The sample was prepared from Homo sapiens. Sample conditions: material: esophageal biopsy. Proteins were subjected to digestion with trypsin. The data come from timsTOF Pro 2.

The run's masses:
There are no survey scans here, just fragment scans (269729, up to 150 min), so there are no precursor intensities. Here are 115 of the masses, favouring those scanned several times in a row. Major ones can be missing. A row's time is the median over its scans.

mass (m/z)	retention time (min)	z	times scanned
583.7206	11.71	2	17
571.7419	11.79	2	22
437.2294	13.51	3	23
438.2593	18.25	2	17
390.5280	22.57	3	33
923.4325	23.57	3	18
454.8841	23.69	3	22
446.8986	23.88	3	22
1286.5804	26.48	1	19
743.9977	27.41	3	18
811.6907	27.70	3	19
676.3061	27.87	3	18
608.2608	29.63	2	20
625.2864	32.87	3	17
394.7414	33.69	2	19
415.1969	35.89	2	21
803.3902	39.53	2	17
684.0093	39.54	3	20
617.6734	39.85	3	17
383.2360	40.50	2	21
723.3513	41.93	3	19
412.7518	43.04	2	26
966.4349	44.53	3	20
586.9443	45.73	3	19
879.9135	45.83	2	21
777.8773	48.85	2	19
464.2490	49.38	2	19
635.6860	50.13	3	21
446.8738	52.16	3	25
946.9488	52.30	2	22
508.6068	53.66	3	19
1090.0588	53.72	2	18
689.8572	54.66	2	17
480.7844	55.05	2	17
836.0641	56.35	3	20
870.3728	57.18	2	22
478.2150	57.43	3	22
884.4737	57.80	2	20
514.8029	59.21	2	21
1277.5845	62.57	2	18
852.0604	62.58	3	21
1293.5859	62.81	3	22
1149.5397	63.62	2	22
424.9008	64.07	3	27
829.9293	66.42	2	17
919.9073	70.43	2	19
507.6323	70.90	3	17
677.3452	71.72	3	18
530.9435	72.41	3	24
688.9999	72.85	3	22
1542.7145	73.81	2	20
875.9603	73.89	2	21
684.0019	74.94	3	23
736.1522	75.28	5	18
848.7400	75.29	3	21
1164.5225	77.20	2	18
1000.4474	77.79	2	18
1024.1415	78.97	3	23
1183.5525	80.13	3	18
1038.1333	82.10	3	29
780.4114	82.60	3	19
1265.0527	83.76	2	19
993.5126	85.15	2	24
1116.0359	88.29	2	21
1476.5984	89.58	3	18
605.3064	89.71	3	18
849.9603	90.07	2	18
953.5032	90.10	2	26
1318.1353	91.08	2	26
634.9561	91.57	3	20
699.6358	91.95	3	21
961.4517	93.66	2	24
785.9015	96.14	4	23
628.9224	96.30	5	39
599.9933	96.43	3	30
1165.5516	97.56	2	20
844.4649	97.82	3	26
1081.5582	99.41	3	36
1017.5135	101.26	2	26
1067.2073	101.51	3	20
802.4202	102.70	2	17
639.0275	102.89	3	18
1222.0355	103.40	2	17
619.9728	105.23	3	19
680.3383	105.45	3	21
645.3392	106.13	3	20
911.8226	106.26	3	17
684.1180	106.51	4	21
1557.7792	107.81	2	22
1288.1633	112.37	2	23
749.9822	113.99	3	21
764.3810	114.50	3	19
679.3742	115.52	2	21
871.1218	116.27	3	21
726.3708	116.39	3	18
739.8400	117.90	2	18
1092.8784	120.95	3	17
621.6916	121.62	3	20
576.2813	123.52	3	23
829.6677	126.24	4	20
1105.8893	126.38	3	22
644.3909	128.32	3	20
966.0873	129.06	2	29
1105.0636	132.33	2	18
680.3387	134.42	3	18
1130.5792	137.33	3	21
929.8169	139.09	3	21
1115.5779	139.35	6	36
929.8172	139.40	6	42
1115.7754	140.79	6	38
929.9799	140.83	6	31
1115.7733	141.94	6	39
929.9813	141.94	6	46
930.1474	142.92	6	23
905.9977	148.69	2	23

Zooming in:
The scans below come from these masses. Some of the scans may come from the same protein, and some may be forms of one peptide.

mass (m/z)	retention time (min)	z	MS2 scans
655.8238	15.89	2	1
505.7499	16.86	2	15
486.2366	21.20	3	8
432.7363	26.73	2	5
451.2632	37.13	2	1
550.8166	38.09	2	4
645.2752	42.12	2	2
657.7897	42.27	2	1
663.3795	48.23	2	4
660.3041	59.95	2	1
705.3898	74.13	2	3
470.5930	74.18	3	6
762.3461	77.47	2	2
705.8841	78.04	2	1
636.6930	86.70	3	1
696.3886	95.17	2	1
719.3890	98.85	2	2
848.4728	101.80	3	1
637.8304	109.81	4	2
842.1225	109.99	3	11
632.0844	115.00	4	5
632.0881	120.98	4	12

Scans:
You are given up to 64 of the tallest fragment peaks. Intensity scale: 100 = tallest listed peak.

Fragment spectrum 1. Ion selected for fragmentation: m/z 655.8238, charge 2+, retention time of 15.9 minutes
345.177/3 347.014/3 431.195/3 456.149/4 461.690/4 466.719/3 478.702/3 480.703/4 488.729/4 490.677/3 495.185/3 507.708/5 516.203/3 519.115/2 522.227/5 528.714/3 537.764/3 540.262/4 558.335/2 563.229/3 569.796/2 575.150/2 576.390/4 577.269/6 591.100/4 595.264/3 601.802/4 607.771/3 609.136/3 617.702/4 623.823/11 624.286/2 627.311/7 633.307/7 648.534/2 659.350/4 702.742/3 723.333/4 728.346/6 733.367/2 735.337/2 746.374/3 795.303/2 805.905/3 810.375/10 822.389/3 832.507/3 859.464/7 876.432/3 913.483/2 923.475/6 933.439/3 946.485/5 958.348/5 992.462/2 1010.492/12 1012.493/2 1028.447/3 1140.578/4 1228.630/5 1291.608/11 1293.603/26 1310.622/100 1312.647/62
Annotated peaks:
  723.333 y7
  810.375 y8 +S
  923.475 y9 +I
  1010.492 y10 +S
  569.796 y11(2+) +K
  627.311 y12(2+) +N[Deamidated]
  735.337 b7
  992.462 b10 +SVA
  659.350 y7-CH4SO
  746.374 y8-CH4SO
  859.464 y9-CH4SO
  623.823 precursor-CH4SO(2+)
Peptide candidates:
* GN[Deamidated]KSISM[Oxidation]SVAGSR, probable, 85%
Source protein: Keratin, type II cytoskeletal 4 (KRT4, P19013) (or a close relative), a common contaminant

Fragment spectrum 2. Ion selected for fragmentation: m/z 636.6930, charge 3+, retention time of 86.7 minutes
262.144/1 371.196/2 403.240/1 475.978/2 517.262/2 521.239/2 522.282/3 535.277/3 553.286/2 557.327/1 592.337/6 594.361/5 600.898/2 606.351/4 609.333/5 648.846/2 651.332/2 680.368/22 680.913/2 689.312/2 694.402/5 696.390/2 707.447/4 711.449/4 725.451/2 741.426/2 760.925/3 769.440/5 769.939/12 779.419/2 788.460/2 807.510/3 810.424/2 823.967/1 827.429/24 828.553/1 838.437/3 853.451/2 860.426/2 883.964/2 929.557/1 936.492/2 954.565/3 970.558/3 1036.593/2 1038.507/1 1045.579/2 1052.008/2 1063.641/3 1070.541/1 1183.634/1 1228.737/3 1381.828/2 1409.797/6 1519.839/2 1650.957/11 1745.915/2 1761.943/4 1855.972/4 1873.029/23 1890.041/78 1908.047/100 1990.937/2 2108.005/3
Annotated peaks:
  262.144 y2 +DK
  522.282 y4 +FI
  609.333 y5 +S
  680.368 y6 +A
  827.429 y7 +F
  535.277 y9(2+) +NK
  1183.634 y10 +N
  648.846 y11(2+) +L
  1409.797 y12 +L
  769.440 y13(2+) +K
  1650.957 y14 +I
  371.196 b3 +EQI
  725.451 b6 +KLL
  823.967 b14(2+)
  1761.943 b15 +D
  696.390 y12-H2O(2+)
  1519.839 y13-H2O
  760.925 y13-NH3(2+)
  594.361 b5-H2O
  707.447 b6-H2O
  1063.641 b9-H2O
  606.351 b10-NH3(2+)
  1908.047 precursor
Peptide candidates:
* EQIKLLNNKFASFIDK, secure, 99%
Source protein: Keratin, type II cytoskeletal 4 (KRT4, P19013) (or a close relative), a common contaminant

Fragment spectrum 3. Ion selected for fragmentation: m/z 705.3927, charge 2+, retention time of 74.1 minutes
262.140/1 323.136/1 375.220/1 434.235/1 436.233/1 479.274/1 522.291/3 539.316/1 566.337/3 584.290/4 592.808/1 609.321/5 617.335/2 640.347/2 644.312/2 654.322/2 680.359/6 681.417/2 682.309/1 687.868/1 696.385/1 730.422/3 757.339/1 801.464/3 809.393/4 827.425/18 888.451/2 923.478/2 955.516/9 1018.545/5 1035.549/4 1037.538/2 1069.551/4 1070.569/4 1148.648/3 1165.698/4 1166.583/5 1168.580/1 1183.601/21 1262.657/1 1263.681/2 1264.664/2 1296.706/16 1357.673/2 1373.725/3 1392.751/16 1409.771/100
Compared with scan 2, this peptide measures about 498.29 Da lighter. The peaks in common include scan 2's y2, y4, y5, y6 and y7. Moved by the same mass: scan 2's b15 to 1263.681 (b11 here).
Annotated peaks:
  262.140 y2 +DK
  375.220 y3 +I
  522.291 y4 +F
  609.321 y5 +S
  680.359 y6 +A
  827.425 y7 +F
  955.516 y8 +K
  1069.551 y9 +N
  1183.601 y10 +N
  1296.706 y11 +L
  730.422 b6
  801.464 b7 +A
  1035.549 b9 +SF
  1148.648 b10 +I
  1263.681 b11 +D
  1166.583 y10-NH3
  640.347 y11-NH3(2+)
  566.337 b5-NH3
  436.233 b8-NH3(2+)
  1018.545 b9-NH3
  696.385 precursor-H2O(2+)
  1409.771 precursor
  434.235 internal-KFAS
Peptide candidates:
* LLNNKFASFIDK, secure, 99%
Source protein: Keratin, type II cytoskeletal 4 (KRT4, P19013) (or a close relative), a common contaminant

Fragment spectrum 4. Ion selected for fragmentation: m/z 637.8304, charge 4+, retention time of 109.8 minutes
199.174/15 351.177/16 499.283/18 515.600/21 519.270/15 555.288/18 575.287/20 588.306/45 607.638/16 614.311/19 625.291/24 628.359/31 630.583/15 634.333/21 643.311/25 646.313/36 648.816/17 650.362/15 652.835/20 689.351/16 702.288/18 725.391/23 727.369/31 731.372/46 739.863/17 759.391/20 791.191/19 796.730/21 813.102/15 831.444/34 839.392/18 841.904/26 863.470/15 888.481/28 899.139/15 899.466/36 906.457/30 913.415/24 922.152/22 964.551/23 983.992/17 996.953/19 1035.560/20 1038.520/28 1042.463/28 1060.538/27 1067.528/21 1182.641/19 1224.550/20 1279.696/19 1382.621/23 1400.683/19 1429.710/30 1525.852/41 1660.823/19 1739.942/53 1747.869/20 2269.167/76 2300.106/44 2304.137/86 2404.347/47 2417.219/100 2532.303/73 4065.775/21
Annotated peaks: no ion series assigned
Peptide candidates: unassigned

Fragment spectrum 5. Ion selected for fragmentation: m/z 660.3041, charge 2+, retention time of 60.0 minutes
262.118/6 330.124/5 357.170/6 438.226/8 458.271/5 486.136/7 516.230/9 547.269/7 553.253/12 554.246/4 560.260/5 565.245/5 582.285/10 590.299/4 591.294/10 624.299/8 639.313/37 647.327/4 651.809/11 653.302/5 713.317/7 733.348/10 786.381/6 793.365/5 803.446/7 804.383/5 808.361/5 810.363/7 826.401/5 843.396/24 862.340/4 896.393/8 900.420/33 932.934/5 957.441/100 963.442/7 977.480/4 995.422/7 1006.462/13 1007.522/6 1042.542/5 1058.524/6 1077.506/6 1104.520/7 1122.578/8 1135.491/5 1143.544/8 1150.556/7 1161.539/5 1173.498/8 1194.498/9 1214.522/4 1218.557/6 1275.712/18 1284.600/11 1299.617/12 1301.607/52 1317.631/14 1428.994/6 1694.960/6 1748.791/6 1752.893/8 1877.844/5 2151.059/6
Annotated peaks:
  438.226 y4
  582.285 y6 +GS
  639.313 y7 +G
  786.381 y8 +F
  843.396 y9 +G
  900.420 y10 +G
  957.441 y11 +G
  1104.520 y12 +F
  1161.539 y13 +G
  1218.557 y14 +G
  1173.498 b14
  1143.544 y13-H2O
  516.230 b7-H2O
  262.118 internal-GGF
Peptide candidates:
* TGGFGGGFGGSFSGK, secure, 99%
Source protein: Keratin, type II cytoskeletal 4 (KRT4, P19013) (or a close relative), a common contaminant

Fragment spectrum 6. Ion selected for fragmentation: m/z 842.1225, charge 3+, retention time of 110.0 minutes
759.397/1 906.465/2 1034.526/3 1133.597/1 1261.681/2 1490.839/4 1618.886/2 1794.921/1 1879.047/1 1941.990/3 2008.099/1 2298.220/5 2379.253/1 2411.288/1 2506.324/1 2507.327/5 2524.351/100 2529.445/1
Compared with scan 3, this peptide measures about 1114.57 Da heavier. Moved by the same mass: that scan's y6 to 1794.921 (y15 here), y7 to 1941.990 (y16 here), y10 to 2298.220 (y19 here), y11 to 2411.288 (y20 here).
Annotated peaks:
  759.397 y6
  906.465 y7 +F
  1034.526 y8 +Q
  1133.597 y9 +V
  1261.681 y10 +K
  1794.921 y15
  1941.990 y16 +F
  2298.220 y19 +NNK
  2411.288 y20 +L
  1490.839 b13
  1618.886 b14 +Q
  1879.047 b16 +FL
  2008.099 b17 +E
  2524.351 precursor
Peptide candidates:
* LLNNKFASFIDKVQFLEQQNK, secure, 99%
Source protein: Keratin, type II cytoskeletal 4 (KRT4, P19013) (or a close relative), a common contaminant

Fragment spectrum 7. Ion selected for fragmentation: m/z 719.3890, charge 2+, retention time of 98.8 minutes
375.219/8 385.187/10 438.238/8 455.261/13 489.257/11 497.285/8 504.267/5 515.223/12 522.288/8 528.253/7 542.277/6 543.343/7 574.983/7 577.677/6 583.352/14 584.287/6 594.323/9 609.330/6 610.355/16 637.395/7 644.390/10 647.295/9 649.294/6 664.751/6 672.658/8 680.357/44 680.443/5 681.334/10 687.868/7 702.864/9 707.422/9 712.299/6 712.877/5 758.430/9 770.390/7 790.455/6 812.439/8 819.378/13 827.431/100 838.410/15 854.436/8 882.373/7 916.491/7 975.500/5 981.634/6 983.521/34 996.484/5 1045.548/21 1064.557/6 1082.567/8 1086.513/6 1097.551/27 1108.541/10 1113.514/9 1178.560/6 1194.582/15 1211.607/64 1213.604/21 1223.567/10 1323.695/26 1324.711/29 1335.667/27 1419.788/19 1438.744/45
Compared with scan 3, the neutral mass is about 27.99 Da heavier. Recurring here: scan 3's y3, y4, y5, y6 and y7. Shifted by that mass: that scan's b6 to 758.430, y8 to 983.521, y9 to 1097.551, y10 to 1211.607, y11 to 1324.711.
Annotated peaks:
  375.219 y3 +IDK
  522.288 y4 +F
  609.330 y5 +S
  680.357 y6 +A
  827.431 y7 +F
  983.521 y8 +K[Formyl]
  1097.551 y9 +N
  1211.607 y10 +N
  1324.711 y11 +L
  455.261 b4
  758.430 b6 +K[Formyl]F
  916.491 b8 +AS
  1194.582 y10-NH3
  438.238 b4-NH3
  594.323 b5-NH3
  812.439 b7-NH3
  1045.548 b9-H2O
Peptide candidates:
* LLNNK[Formyl]FASFIDK, probable, 90%
Source protein: Keratin, type II cytoskeletal 4 (KRT4, P19013) (or a close relative), a common contaminant

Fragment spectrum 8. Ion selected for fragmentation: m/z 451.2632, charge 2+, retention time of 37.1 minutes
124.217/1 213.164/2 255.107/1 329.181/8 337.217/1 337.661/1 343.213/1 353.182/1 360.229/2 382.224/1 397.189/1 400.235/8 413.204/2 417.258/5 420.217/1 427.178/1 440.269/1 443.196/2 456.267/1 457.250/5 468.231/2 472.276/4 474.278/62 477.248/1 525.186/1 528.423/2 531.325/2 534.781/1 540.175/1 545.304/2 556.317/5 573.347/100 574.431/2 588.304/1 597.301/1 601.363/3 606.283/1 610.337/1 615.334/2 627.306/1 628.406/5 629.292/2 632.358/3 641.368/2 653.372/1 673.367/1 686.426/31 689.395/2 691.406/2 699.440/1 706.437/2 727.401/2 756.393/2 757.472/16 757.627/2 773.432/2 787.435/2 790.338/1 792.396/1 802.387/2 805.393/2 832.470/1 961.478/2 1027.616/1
Annotated peaks:
  360.229 y3 +GKR
  417.258 y4 +G
  474.278 y5 +G
  573.347 y6 +V
  686.426 y7 +I
  757.472 y8 +A
  329.181 b4
  727.401 b9
  343.213 y3-NH3
  400.235 y4-NH3
  457.250 y5-NH3
  556.317 y6-NH3
Peptide candidates:
* GSAIVGGGKR, secure, 99%
Source protein: Keratin, type II cytoskeletal 4 (KRT4, P19013) (or a close relative), a common contaminant

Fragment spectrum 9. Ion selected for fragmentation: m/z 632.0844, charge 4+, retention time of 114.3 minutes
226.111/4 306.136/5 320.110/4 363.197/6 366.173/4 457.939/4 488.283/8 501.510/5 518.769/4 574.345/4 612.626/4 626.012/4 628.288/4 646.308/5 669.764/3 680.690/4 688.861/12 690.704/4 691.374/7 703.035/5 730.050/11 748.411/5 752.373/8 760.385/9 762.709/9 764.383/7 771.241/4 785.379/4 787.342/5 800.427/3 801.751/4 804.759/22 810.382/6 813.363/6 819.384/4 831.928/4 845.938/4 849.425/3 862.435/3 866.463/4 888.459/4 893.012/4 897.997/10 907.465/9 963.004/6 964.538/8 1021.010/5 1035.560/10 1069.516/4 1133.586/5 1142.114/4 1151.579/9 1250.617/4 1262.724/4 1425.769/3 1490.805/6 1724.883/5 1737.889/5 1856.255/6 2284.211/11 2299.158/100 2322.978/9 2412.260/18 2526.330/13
Annotated peaks: no ion series assigned
Peptide candidates: unknown

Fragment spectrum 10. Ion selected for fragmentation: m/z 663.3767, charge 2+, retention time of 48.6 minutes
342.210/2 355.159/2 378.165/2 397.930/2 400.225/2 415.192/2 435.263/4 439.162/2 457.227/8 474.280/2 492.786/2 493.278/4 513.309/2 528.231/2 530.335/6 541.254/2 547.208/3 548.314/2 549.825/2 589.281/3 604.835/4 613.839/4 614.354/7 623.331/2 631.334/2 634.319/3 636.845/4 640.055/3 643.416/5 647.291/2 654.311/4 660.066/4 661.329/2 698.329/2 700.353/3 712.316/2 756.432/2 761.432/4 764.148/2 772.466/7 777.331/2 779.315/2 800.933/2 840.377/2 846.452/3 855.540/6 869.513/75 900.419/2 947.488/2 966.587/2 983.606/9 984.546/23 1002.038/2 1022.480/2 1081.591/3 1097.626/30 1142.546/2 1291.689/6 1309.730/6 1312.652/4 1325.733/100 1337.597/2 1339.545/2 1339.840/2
Annotated peaks:
  530.335 y4
  643.416 y5 +I
  772.466 y6 +E
  869.513 y7 +P
  435.263 y7(2+)
  984.546 y8 +D
  1097.626 y9 +L
  613.839 y10(2+) +E
  457.227 b4
  513.309 y4-NH3
  604.835 y10-H2O(2+)
  1325.733 precursor
Peptide candidates:
* VELDPEIQKVR, uncertain, 50%
* VEIDPEIQKVR, uncertain, 50%
I/L variants: identical fragment masses.
Source protein: Keratin, type II cytoskeletal 4 (KRT4, P19013) (or a close relative), a common contaminant

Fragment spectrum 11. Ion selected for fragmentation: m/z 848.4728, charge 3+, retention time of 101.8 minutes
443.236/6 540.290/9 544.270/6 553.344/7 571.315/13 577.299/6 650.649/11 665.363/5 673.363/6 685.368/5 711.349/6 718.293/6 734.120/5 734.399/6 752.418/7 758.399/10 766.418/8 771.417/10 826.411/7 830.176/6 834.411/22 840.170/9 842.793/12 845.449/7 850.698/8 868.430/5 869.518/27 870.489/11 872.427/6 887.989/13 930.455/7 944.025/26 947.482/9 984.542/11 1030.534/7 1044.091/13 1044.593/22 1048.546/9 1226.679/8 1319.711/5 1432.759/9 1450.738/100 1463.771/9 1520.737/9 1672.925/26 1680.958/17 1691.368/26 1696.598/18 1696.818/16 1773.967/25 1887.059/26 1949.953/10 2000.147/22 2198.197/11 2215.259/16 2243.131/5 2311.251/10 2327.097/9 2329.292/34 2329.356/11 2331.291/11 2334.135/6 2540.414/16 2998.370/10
Annotated peaks:
  869.518 y7
  984.542 y8 +D
  1226.679 y10 +EI
  1672.925 y14
  1773.967 y15 +T
  1887.059 y16 +L
  944.025 y16(2+)
  2000.147 y17 +L
  1044.091 y18(2+) +S
  2215.259 y19 +Q
  2329.292 y20 +N
  544.270 b5
  2198.197 y19-NH3
  2311.251 y20-H2O
  752.418 b7-H2O
  842.793 precursor-NH3(3+)
  1044.593 y18(2+) iso1
Peptide candidates:
* TINQSLLTPLHVEIDPEIQKVR, probable, 90%
Source protein: Keratin, type II cytoskeletal 4 (KRT4, P19013) (or a close relative), a common contaminant

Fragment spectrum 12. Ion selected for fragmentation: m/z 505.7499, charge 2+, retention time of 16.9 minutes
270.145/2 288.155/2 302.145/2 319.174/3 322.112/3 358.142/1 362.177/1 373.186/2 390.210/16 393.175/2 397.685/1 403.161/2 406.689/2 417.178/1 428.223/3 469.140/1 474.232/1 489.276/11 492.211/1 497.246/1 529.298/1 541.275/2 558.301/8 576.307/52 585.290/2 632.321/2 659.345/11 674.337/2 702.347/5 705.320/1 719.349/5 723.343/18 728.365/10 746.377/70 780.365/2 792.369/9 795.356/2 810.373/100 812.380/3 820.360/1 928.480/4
Annotated peaks:
  319.174 y3 +GSR
  390.210 y4 +A
  489.276 y5 +V
  576.307 y6 +S
  723.343 y7 +M[Oxidation]
  362.177 y7(2+)
  810.373 y8 +S
  288.155 b3 +SIS
  302.145 y3-NH3
  373.186 y4-NH3
  558.301 y6-H2O
  659.345 y7-CH4SO
  746.377 y8-CH4SO
  792.369 y8-H2O
  270.145 b3-H2O
  417.178 b4-H2O
  497.246 precursor-NH3(2+)
Peptide candidates:
* SISM[Oxidation]SVAGSR, secure, 99%
Source protein: Keratin, type II cytoskeletal 4 (KRT4, P19013) (or a close relative), a common contaminant

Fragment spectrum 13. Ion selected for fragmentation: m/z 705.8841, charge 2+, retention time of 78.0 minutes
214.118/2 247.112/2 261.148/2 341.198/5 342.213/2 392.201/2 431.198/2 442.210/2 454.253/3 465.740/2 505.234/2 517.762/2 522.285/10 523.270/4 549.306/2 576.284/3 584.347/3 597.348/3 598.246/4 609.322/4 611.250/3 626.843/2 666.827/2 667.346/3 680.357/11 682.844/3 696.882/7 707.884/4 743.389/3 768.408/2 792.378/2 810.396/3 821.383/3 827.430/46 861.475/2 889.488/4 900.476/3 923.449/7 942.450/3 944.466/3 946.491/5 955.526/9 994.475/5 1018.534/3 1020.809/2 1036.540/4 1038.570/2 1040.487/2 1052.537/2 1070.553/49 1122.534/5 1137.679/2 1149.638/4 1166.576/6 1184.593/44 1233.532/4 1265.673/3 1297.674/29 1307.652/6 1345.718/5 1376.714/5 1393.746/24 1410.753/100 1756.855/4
Against scan 3, this peptide measures about 0.98 Da heavier. Recurring here: scan 3's y4, y5, y6, y7 and y8. Moved by the same mass: scan 3's b9 to 1036.540, b10 to 1149.638, y9 to 1070.553, y10 to 1184.593, y11 to 1297.674.
Annotated peaks:
  522.285 y4
  609.322 y5 +S
  680.357 y6 +A
  827.430 y7 +F
  955.526 y8 +K
  1070.553 y9 +N[Deamidated]
  1184.593 y10 +N
  1297.674 y11 +L
  584.347 b5
  889.488 b8 +FAS
  1036.540 b9 +F
  1149.638 b10 +I
  810.396 y7-NH3
  1052.537 y9-H2O
  1166.576 y10-H2O
  1018.534 b9-H2O
  696.882 precursor-H2O(2+)
  1410.753 precursor
Peptide candidates:
* LLNN[Deamidated]KFASFIDK, favoured, 80%
* LLN[Deamidated]NKFASFIDK, outside chance, 15%
Same sequence; the site is what is uncertain.
Source protein: Keratin, type II cytoskeletal 4 (KRT4, P19013) (or a close relative), a common contaminant

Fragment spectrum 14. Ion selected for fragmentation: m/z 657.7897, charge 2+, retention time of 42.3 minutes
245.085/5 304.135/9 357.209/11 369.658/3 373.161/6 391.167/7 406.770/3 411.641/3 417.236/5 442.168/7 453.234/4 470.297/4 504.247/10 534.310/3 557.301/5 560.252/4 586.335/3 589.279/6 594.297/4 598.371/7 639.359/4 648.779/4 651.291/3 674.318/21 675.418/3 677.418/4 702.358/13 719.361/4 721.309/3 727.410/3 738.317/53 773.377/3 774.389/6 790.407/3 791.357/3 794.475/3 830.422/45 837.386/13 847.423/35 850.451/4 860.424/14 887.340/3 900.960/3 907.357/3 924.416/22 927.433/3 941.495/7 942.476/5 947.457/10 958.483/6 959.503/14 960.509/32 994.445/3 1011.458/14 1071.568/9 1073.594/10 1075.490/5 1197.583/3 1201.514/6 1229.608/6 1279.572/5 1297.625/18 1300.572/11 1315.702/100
Annotated peaks:
  504.247 y6
  651.291 y7 +M[Oxidation]
  738.317 y8 +S
  369.658 y8(2+)
  837.386 y9 +V
  924.416 y10 +S
  1011.458 y11 +S
  304.135 b3 +[Formyl]-GAF
  391.167 b4 +S
  674.318 y8-CH4SO
  860.424 y10-CH4SO
  947.457 y11-CH4SO
  994.445 y11-NH3
  648.779 precursor-H2O(2+)
Peptide candidates:
* [Formyl]-GAFSSVSM[Oxidation]SGGAGR, outside chance, 35%
Source protein: Keratin, type II cytoskeletal 4 (KRT4, P19013) (or a close relative), a common contaminant, if the peptide is right

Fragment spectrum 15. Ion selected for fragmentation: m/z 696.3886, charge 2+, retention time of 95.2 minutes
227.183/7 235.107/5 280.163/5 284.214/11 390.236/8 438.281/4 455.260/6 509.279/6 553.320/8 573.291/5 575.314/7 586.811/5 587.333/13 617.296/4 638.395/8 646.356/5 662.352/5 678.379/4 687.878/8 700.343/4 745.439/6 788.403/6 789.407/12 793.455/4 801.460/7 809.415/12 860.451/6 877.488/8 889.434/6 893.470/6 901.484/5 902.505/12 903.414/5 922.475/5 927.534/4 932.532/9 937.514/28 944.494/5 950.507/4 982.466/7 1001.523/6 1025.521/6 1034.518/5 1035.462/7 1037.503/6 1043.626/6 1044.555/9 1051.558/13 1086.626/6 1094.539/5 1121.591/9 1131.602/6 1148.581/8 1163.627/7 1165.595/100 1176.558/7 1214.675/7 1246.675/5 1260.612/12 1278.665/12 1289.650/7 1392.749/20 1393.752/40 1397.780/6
Against scan 3, the neutral mass is about 18.01 Da lighter. Shared peaks include scan 3's b7. Moved by the same mass: that scan's y6 to 662.352, y7 to 809.415, y8 to 937.514, y9 to 1051.558, y10 to 1165.595.
Annotated peaks:
  662.352 y6
  809.415 y7 +F
  937.514 y8 +K
  1051.558 y9 +N
  1165.595 y10 +N
  1278.665 y11 +L
  455.260 b4
  801.460 b7 +KFA
  509.279 b9(2+) +S[Dehydrated]F
  1034.518 y9-NH3
  1148.581 y10-NH3
  687.878 precursor-NH3(2+)
Peptide candidates:
* LLNNKFAS[Dehydrated]FIDK, uncertain, 50%
* LLNNKFASFID[Dehydrated]K, outside chance, 35%
Same sequence; the site is what is uncertain.
Source protein: Keratin, type II cytoskeletal 4 (KRT4, P19013) (or a close relative), a common contaminant

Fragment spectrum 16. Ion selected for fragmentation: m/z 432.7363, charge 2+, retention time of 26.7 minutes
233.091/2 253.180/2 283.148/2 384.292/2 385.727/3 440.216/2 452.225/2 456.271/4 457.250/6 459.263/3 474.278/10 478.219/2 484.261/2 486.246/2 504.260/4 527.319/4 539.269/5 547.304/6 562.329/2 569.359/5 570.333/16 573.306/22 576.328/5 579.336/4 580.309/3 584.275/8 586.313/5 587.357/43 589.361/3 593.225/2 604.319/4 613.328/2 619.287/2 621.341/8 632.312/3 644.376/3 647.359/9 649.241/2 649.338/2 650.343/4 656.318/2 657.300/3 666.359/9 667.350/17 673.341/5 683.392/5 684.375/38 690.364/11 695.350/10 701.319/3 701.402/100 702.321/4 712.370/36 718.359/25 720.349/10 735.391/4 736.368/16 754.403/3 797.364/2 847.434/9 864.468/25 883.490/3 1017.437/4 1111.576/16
Annotated peaks:
  474.278 y4
  587.357 y5 +L
  701.402 y6 +N
  547.304 b4
  604.319 b5 +G
  718.359 b6 +N
  457.250 y4-NH3
  570.333 y5-NH3
  684.375 y6-NH3
  586.313 b5-H2O
  690.364 a6
  864.468 precursor
Peptide candidates:
* YNLRGNK, secure, 99%
Source protein: Keratin, type II cytoskeletal 4 (KRT4, P19013) (or a close relative), a common contaminant

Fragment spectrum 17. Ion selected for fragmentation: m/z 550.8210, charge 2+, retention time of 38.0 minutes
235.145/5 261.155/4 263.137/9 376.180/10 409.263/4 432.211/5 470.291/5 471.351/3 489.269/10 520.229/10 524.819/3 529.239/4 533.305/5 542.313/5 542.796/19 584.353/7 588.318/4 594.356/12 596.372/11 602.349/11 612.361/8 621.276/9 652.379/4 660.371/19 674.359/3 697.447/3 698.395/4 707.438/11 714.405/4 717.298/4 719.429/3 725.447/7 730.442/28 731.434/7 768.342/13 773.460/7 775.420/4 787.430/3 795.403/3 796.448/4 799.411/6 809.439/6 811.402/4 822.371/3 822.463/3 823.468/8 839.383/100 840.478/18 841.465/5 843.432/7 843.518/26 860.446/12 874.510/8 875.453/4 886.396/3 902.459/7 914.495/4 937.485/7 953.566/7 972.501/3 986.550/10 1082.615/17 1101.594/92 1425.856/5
Annotated peaks:
  261.155 y2 +NK
  376.180 y3 +N[Deamidated]
  489.269 y4 +L
  602.349 y5 +L
  730.442 y6 +K
  843.518 y7 +I
  612.361 b5
  725.447 b6 +L
  840.478 b7 +N[Deamidated]
  594.356 b5-H2O
  707.438 b6-H2O
  822.463 b7-H2O
  937.485 b8-NH3
  470.291 internal-KLLN[Deamidated]
Peptide candidates:
* EQIKLLN[Deamidated]NK, secure, 99%
Source protein: Keratin, type II cytoskeletal 4 (KRT4, P19013) (or a close relative), a common contaminant

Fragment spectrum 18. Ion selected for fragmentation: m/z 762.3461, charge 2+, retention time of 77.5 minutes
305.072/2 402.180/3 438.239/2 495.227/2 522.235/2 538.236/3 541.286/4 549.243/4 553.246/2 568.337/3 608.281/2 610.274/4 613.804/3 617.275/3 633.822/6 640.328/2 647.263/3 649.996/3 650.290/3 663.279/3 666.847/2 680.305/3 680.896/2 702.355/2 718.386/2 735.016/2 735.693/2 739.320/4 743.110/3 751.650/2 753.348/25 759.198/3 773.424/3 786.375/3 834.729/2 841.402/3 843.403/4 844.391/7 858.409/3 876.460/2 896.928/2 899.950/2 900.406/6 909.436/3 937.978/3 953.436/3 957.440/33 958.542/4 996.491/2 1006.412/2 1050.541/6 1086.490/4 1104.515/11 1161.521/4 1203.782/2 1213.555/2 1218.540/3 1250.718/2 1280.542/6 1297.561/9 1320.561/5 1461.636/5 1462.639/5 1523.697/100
Compared with scan 5, this peptide measures about 204.08 Da heavier. The peaks in common include scan 5's y8, y9, y10, y11, y12, y13 and y14.
Annotated peaks:
  438.239 y4
  786.375 y8
  843.403 y9 +G
  900.406 y10 +G
  957.440 y11 +G
  1104.515 y12 +F
  1161.521 y13 +G
  1218.540 y14 +G
  1320.561 b15
  1086.490 y12-H2O
  680.305 y16-NH3(2+)
  402.180 b5-H2O
  549.243 b6-H2O
  663.279 b8-H2O
  753.348 precursor-H2O(2+)
  1523.697 precursor
Peptide candidates:
* FGTGGFGGGFGGSFSGK, secure, 99%
Source protein: Keratin, type II cytoskeletal 4 (KRT4, P19013) (or a close relative), a common contaminant

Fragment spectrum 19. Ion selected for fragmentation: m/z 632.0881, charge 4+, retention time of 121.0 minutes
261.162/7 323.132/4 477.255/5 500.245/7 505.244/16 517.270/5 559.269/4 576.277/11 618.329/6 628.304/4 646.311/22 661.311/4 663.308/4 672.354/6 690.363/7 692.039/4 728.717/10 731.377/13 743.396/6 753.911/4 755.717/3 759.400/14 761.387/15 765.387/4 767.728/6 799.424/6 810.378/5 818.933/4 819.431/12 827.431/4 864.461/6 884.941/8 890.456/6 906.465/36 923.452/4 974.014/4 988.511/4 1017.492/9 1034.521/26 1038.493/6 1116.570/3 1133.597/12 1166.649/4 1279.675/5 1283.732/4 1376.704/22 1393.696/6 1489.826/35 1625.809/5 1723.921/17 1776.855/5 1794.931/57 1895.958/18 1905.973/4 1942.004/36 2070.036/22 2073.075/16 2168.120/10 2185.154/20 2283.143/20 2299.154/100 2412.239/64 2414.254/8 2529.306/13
Annotated peaks:
  517.270 y4
  646.311 y5 +E
  759.400 y6 +L
  906.465 y7 +F
  1034.521 y8 +Q
  1133.597 y9 +V
  1376.704 y11 +DK
  818.933 y13(2+) +FI
  1723.921 y14 +S
  1794.931 y15 +A
  1942.004 y16 +F
  728.717 y18(3+) +NK
  2299.154 y19 +N[Deamidated]
  2412.239 y20 +L
  500.245 y4-NH3
  628.304 y5-H2O
  1017.492 y8-NH3
  1116.570 y9-NH3
Peptide candidates:
* LLN[Deamidated]NKFASFIDKVQFLEQQNK, uncertain, 40%
* LLNN[Deamidated]KFASFIDKVQFLEQQNK, outside chance, 35%
* LLNNKFASFIDKVQFLEQQNK selected as M+1, outside chance, 10%
Source protein: Keratin, type II cytoskeletal 4 (KRT4, P19013) (or a close relative), a common contaminant

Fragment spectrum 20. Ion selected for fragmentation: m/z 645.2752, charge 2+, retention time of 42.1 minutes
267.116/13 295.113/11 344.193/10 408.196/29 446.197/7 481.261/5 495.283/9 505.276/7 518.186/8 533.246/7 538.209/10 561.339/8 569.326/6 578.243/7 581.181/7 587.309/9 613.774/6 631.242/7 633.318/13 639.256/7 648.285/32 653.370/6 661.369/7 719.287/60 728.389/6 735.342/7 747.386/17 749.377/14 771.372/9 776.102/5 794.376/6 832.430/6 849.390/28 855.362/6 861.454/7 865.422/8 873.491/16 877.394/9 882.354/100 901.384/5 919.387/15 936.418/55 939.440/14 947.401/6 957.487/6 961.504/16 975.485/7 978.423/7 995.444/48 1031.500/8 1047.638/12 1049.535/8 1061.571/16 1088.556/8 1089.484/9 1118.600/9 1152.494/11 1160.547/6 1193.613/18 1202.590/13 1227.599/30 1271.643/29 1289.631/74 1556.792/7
Annotated peaks:
  719.287 y6
  882.354 y7 +Y
  995.444 y8 +L
  295.113 b2 +M[Oxidation]F
  408.196 b3 +L
  631.242 y5-NH3
  978.423 y8-NH3
  267.116 a2
Peptide candidates:
* M[Oxidation]FLYADNEDR, probable, 90%
Source protein: Vacuolar protein sorting-associated protein VTA1 homolog (VTA1, Q9NP79)

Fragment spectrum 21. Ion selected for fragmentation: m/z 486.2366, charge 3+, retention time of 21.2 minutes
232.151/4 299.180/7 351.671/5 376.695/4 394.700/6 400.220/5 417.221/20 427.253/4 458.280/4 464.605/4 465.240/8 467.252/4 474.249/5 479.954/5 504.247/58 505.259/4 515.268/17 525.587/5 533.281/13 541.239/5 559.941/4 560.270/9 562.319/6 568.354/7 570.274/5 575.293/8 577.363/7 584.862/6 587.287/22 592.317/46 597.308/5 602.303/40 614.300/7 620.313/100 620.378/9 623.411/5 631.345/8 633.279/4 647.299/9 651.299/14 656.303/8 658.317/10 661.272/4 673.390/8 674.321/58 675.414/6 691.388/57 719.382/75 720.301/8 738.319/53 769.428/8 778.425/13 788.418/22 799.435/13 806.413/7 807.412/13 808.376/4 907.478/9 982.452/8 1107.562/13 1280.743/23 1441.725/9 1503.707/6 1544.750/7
Annotated peaks:
  417.221 y5
  504.247 y6 +S
  738.319 y8 +SM[Oxidation]
  299.180 b3 +R[Methyl]GA
  533.281 b5 +FS
  620.313 b6 +S
  719.382 b7 +V
  806.413 b8 +S
  587.287 y7-CH4SO
  633.279 y7-H2O
  674.321 y8-CH4SO
  720.301 y8-H2O
  515.268 b5-H2O
  602.303 b6-H2O
  394.700 b8-H2O(2+)
  592.317 a6
  691.388 a7
Peptide candidates:
* R[Methyl]GAFSSVSM[Oxidation]SGGAGR, probable, 85%
Source protein: Keratin, type II cytoskeletal 4 (KRT4, P19013) (or a close relative), a common contaminant

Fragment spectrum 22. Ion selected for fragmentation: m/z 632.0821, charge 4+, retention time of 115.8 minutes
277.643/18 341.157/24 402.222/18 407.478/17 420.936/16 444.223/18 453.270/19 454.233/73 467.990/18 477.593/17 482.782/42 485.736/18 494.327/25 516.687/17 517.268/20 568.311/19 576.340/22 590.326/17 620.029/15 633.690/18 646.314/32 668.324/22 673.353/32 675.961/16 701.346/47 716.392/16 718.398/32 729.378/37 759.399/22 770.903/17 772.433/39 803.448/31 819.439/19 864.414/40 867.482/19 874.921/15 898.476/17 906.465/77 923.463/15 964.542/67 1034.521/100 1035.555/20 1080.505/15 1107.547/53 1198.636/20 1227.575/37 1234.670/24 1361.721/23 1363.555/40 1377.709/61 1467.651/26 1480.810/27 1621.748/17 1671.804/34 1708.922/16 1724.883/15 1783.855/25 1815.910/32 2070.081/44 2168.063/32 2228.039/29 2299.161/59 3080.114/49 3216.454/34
Annotated peaks:
  517.268 y4
  646.314 y5 +E
  759.399 y6 +L
  906.465 y7 +F
  1377.709 y11
  819.439 y13(2+) +FI
  1724.883 y14 +S
  898.476 y15(2+) +A
  2299.161 y19
  1035.555 b9
  2168.063 y18-NH3
Peptide candidates:
* LLNNKFASFIDKVQ[Deamidated]FLEQQNK, outside chance, 15%
* LLNNKFASFIDKVQFLEQQNK selected as M+1, outside chance, 15%
* LLNN[Deamidated]KFASFIDKVQFLEQQNK, outside chance, 10%
* LLN[Deamidated]NKFASFIDKVQFLEQQNK, outside chance, 10%
Source protein: Keratin, type II cytoskeletal 4 (KRT4, P19013) (or a close relative), a common contaminant, if the peptide is right

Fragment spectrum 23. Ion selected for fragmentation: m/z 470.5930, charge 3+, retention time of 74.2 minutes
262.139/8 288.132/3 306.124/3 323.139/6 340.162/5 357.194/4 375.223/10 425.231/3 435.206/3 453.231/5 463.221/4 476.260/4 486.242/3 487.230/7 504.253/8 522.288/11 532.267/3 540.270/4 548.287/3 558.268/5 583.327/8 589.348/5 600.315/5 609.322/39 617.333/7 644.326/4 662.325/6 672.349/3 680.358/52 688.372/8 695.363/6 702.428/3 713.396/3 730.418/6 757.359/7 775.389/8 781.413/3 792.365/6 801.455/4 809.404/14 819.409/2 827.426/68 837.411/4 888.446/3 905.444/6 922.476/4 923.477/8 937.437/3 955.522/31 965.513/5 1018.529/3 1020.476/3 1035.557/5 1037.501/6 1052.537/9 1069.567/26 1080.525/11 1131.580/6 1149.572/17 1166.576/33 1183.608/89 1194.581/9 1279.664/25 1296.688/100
Same neutral mass as scan 3, in a different charge state and at about the same time. The peaks in common include that scan's y4, y5, y6, y7, y8, y9, y10 and y11.
Annotated peaks:
  262.139 y2 +DK
  375.223 y3 +I
  522.288 y4 +F
  609.322 y5 +S
  680.358 y6 +A
  827.426 y7 +F
  955.522 y8 +K
  1069.567 y9 +N
  357.194 y9(3+)
  1183.608 y10 +N
  1296.688 y11 +L
  730.418 b6
  801.455 b7 +A
  1035.557 b9 +SF
  1052.537 y9-NH3
  1166.576 y10-NH3
  1279.664 y11-NH3
  713.396 b6-NH3
  1018.529 b9-NH3
  702.428 a6
  504.253 internal-NNKF
Peptide candidates:
* LLNNKFASFIDK, secure, 99%
Source protein: Keratin, type II cytoskeletal 4 (KRT4, P19013) (or a close relative), a common contaminant

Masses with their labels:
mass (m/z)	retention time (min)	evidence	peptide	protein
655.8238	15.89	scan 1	GN[Deamidated]KSISM[Oxidation]SVAGSR	KRT4 (or a close relative), a contaminant
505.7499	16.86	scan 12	SISM[Oxidation]SVAGSR	KRT4 (or a close relative), a contaminant
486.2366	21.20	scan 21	R[Methyl]GAFSSVSM[Oxidation]SGGAGR	KRT4 (or a close relative), a contaminant
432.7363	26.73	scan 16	YNLRGNK	KRT4 (or a close relative), a contaminant
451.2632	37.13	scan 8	GSAIVGGGKR	KRT4 (or a close relative), a contaminant
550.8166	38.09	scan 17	EQIKLLN[Deamidated]NK	KRT4 (or a close relative), a contaminant
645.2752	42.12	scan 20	M[Oxidation]FLYADNEDR	VTA1
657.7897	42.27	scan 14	[Formyl]-GAFSSVSM[Oxidation]SGGAGR (only a guess)	KRT4 (or a close relative), a contaminant, if the peptide is right
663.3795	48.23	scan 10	VELDPEIQKVR (I or L uncertain)	KRT4 (or a close relative), a contaminant
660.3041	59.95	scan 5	TGGFGGGFGGSFSGK	KRT4 (or a close relative), a contaminant
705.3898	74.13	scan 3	LLNNKFASFIDK	KRT4 (or a close relative), a contaminant
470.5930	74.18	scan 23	LLNNKFASFIDK	KRT4 (or a close relative), a contaminant
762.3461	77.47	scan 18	FGTGGFGGGFGGSFSGK	KRT4 (or a close relative), a contaminant
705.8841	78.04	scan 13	LLNN[Deamidated]KFASFIDK (site uncertain)	KRT4 (or a close relative), a contaminant
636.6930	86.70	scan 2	EQIKLLNNKFASFIDK	KRT4 (or a close relative), a contaminant
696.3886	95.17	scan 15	LLNNKFAS[Dehydrated]FIDK (site uncertain)	KRT4 (or a close relative), a contaminant
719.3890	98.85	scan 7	LLNNK[Formyl]FASFIDK	KRT4 (or a close relative), a contaminant
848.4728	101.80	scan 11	TINQSLLTPLHVEIDPEIQKVR	KRT4 (or a close relative), a contaminant
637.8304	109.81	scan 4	not assigned	-
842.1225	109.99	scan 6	LLNNKFASFIDKVQFLEQQNK	KRT4 (or a close relative), a contaminant
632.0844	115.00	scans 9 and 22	LLNNKFASFIDKVQ[Deamidated]FLEQQNK (only a guess)	KRT4 (or a close relative), a contaminant, if the peptide is right
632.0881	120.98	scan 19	LLN[Deamidated]NKFASFIDKVQFLEQQNK (modification uncertain)	KRT4 (or a close relative), a contaminant

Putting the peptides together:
- Scans 1, 2, 3, 5, 6, 7, 8, 10, 11, 12, 13, 15, 16, 17, 18, 19, 21 and 23: 13 peptides of Keratin, type II cytoskeletal 4 (KRT4, P19013), a common contaminant. These scans cover residues 18-41, 53-69, 80-96, 113-134 and 139-163 of its 520 residues. 1 of the peptides could also come from a close relative. Scans 14 and 22 may belong here too.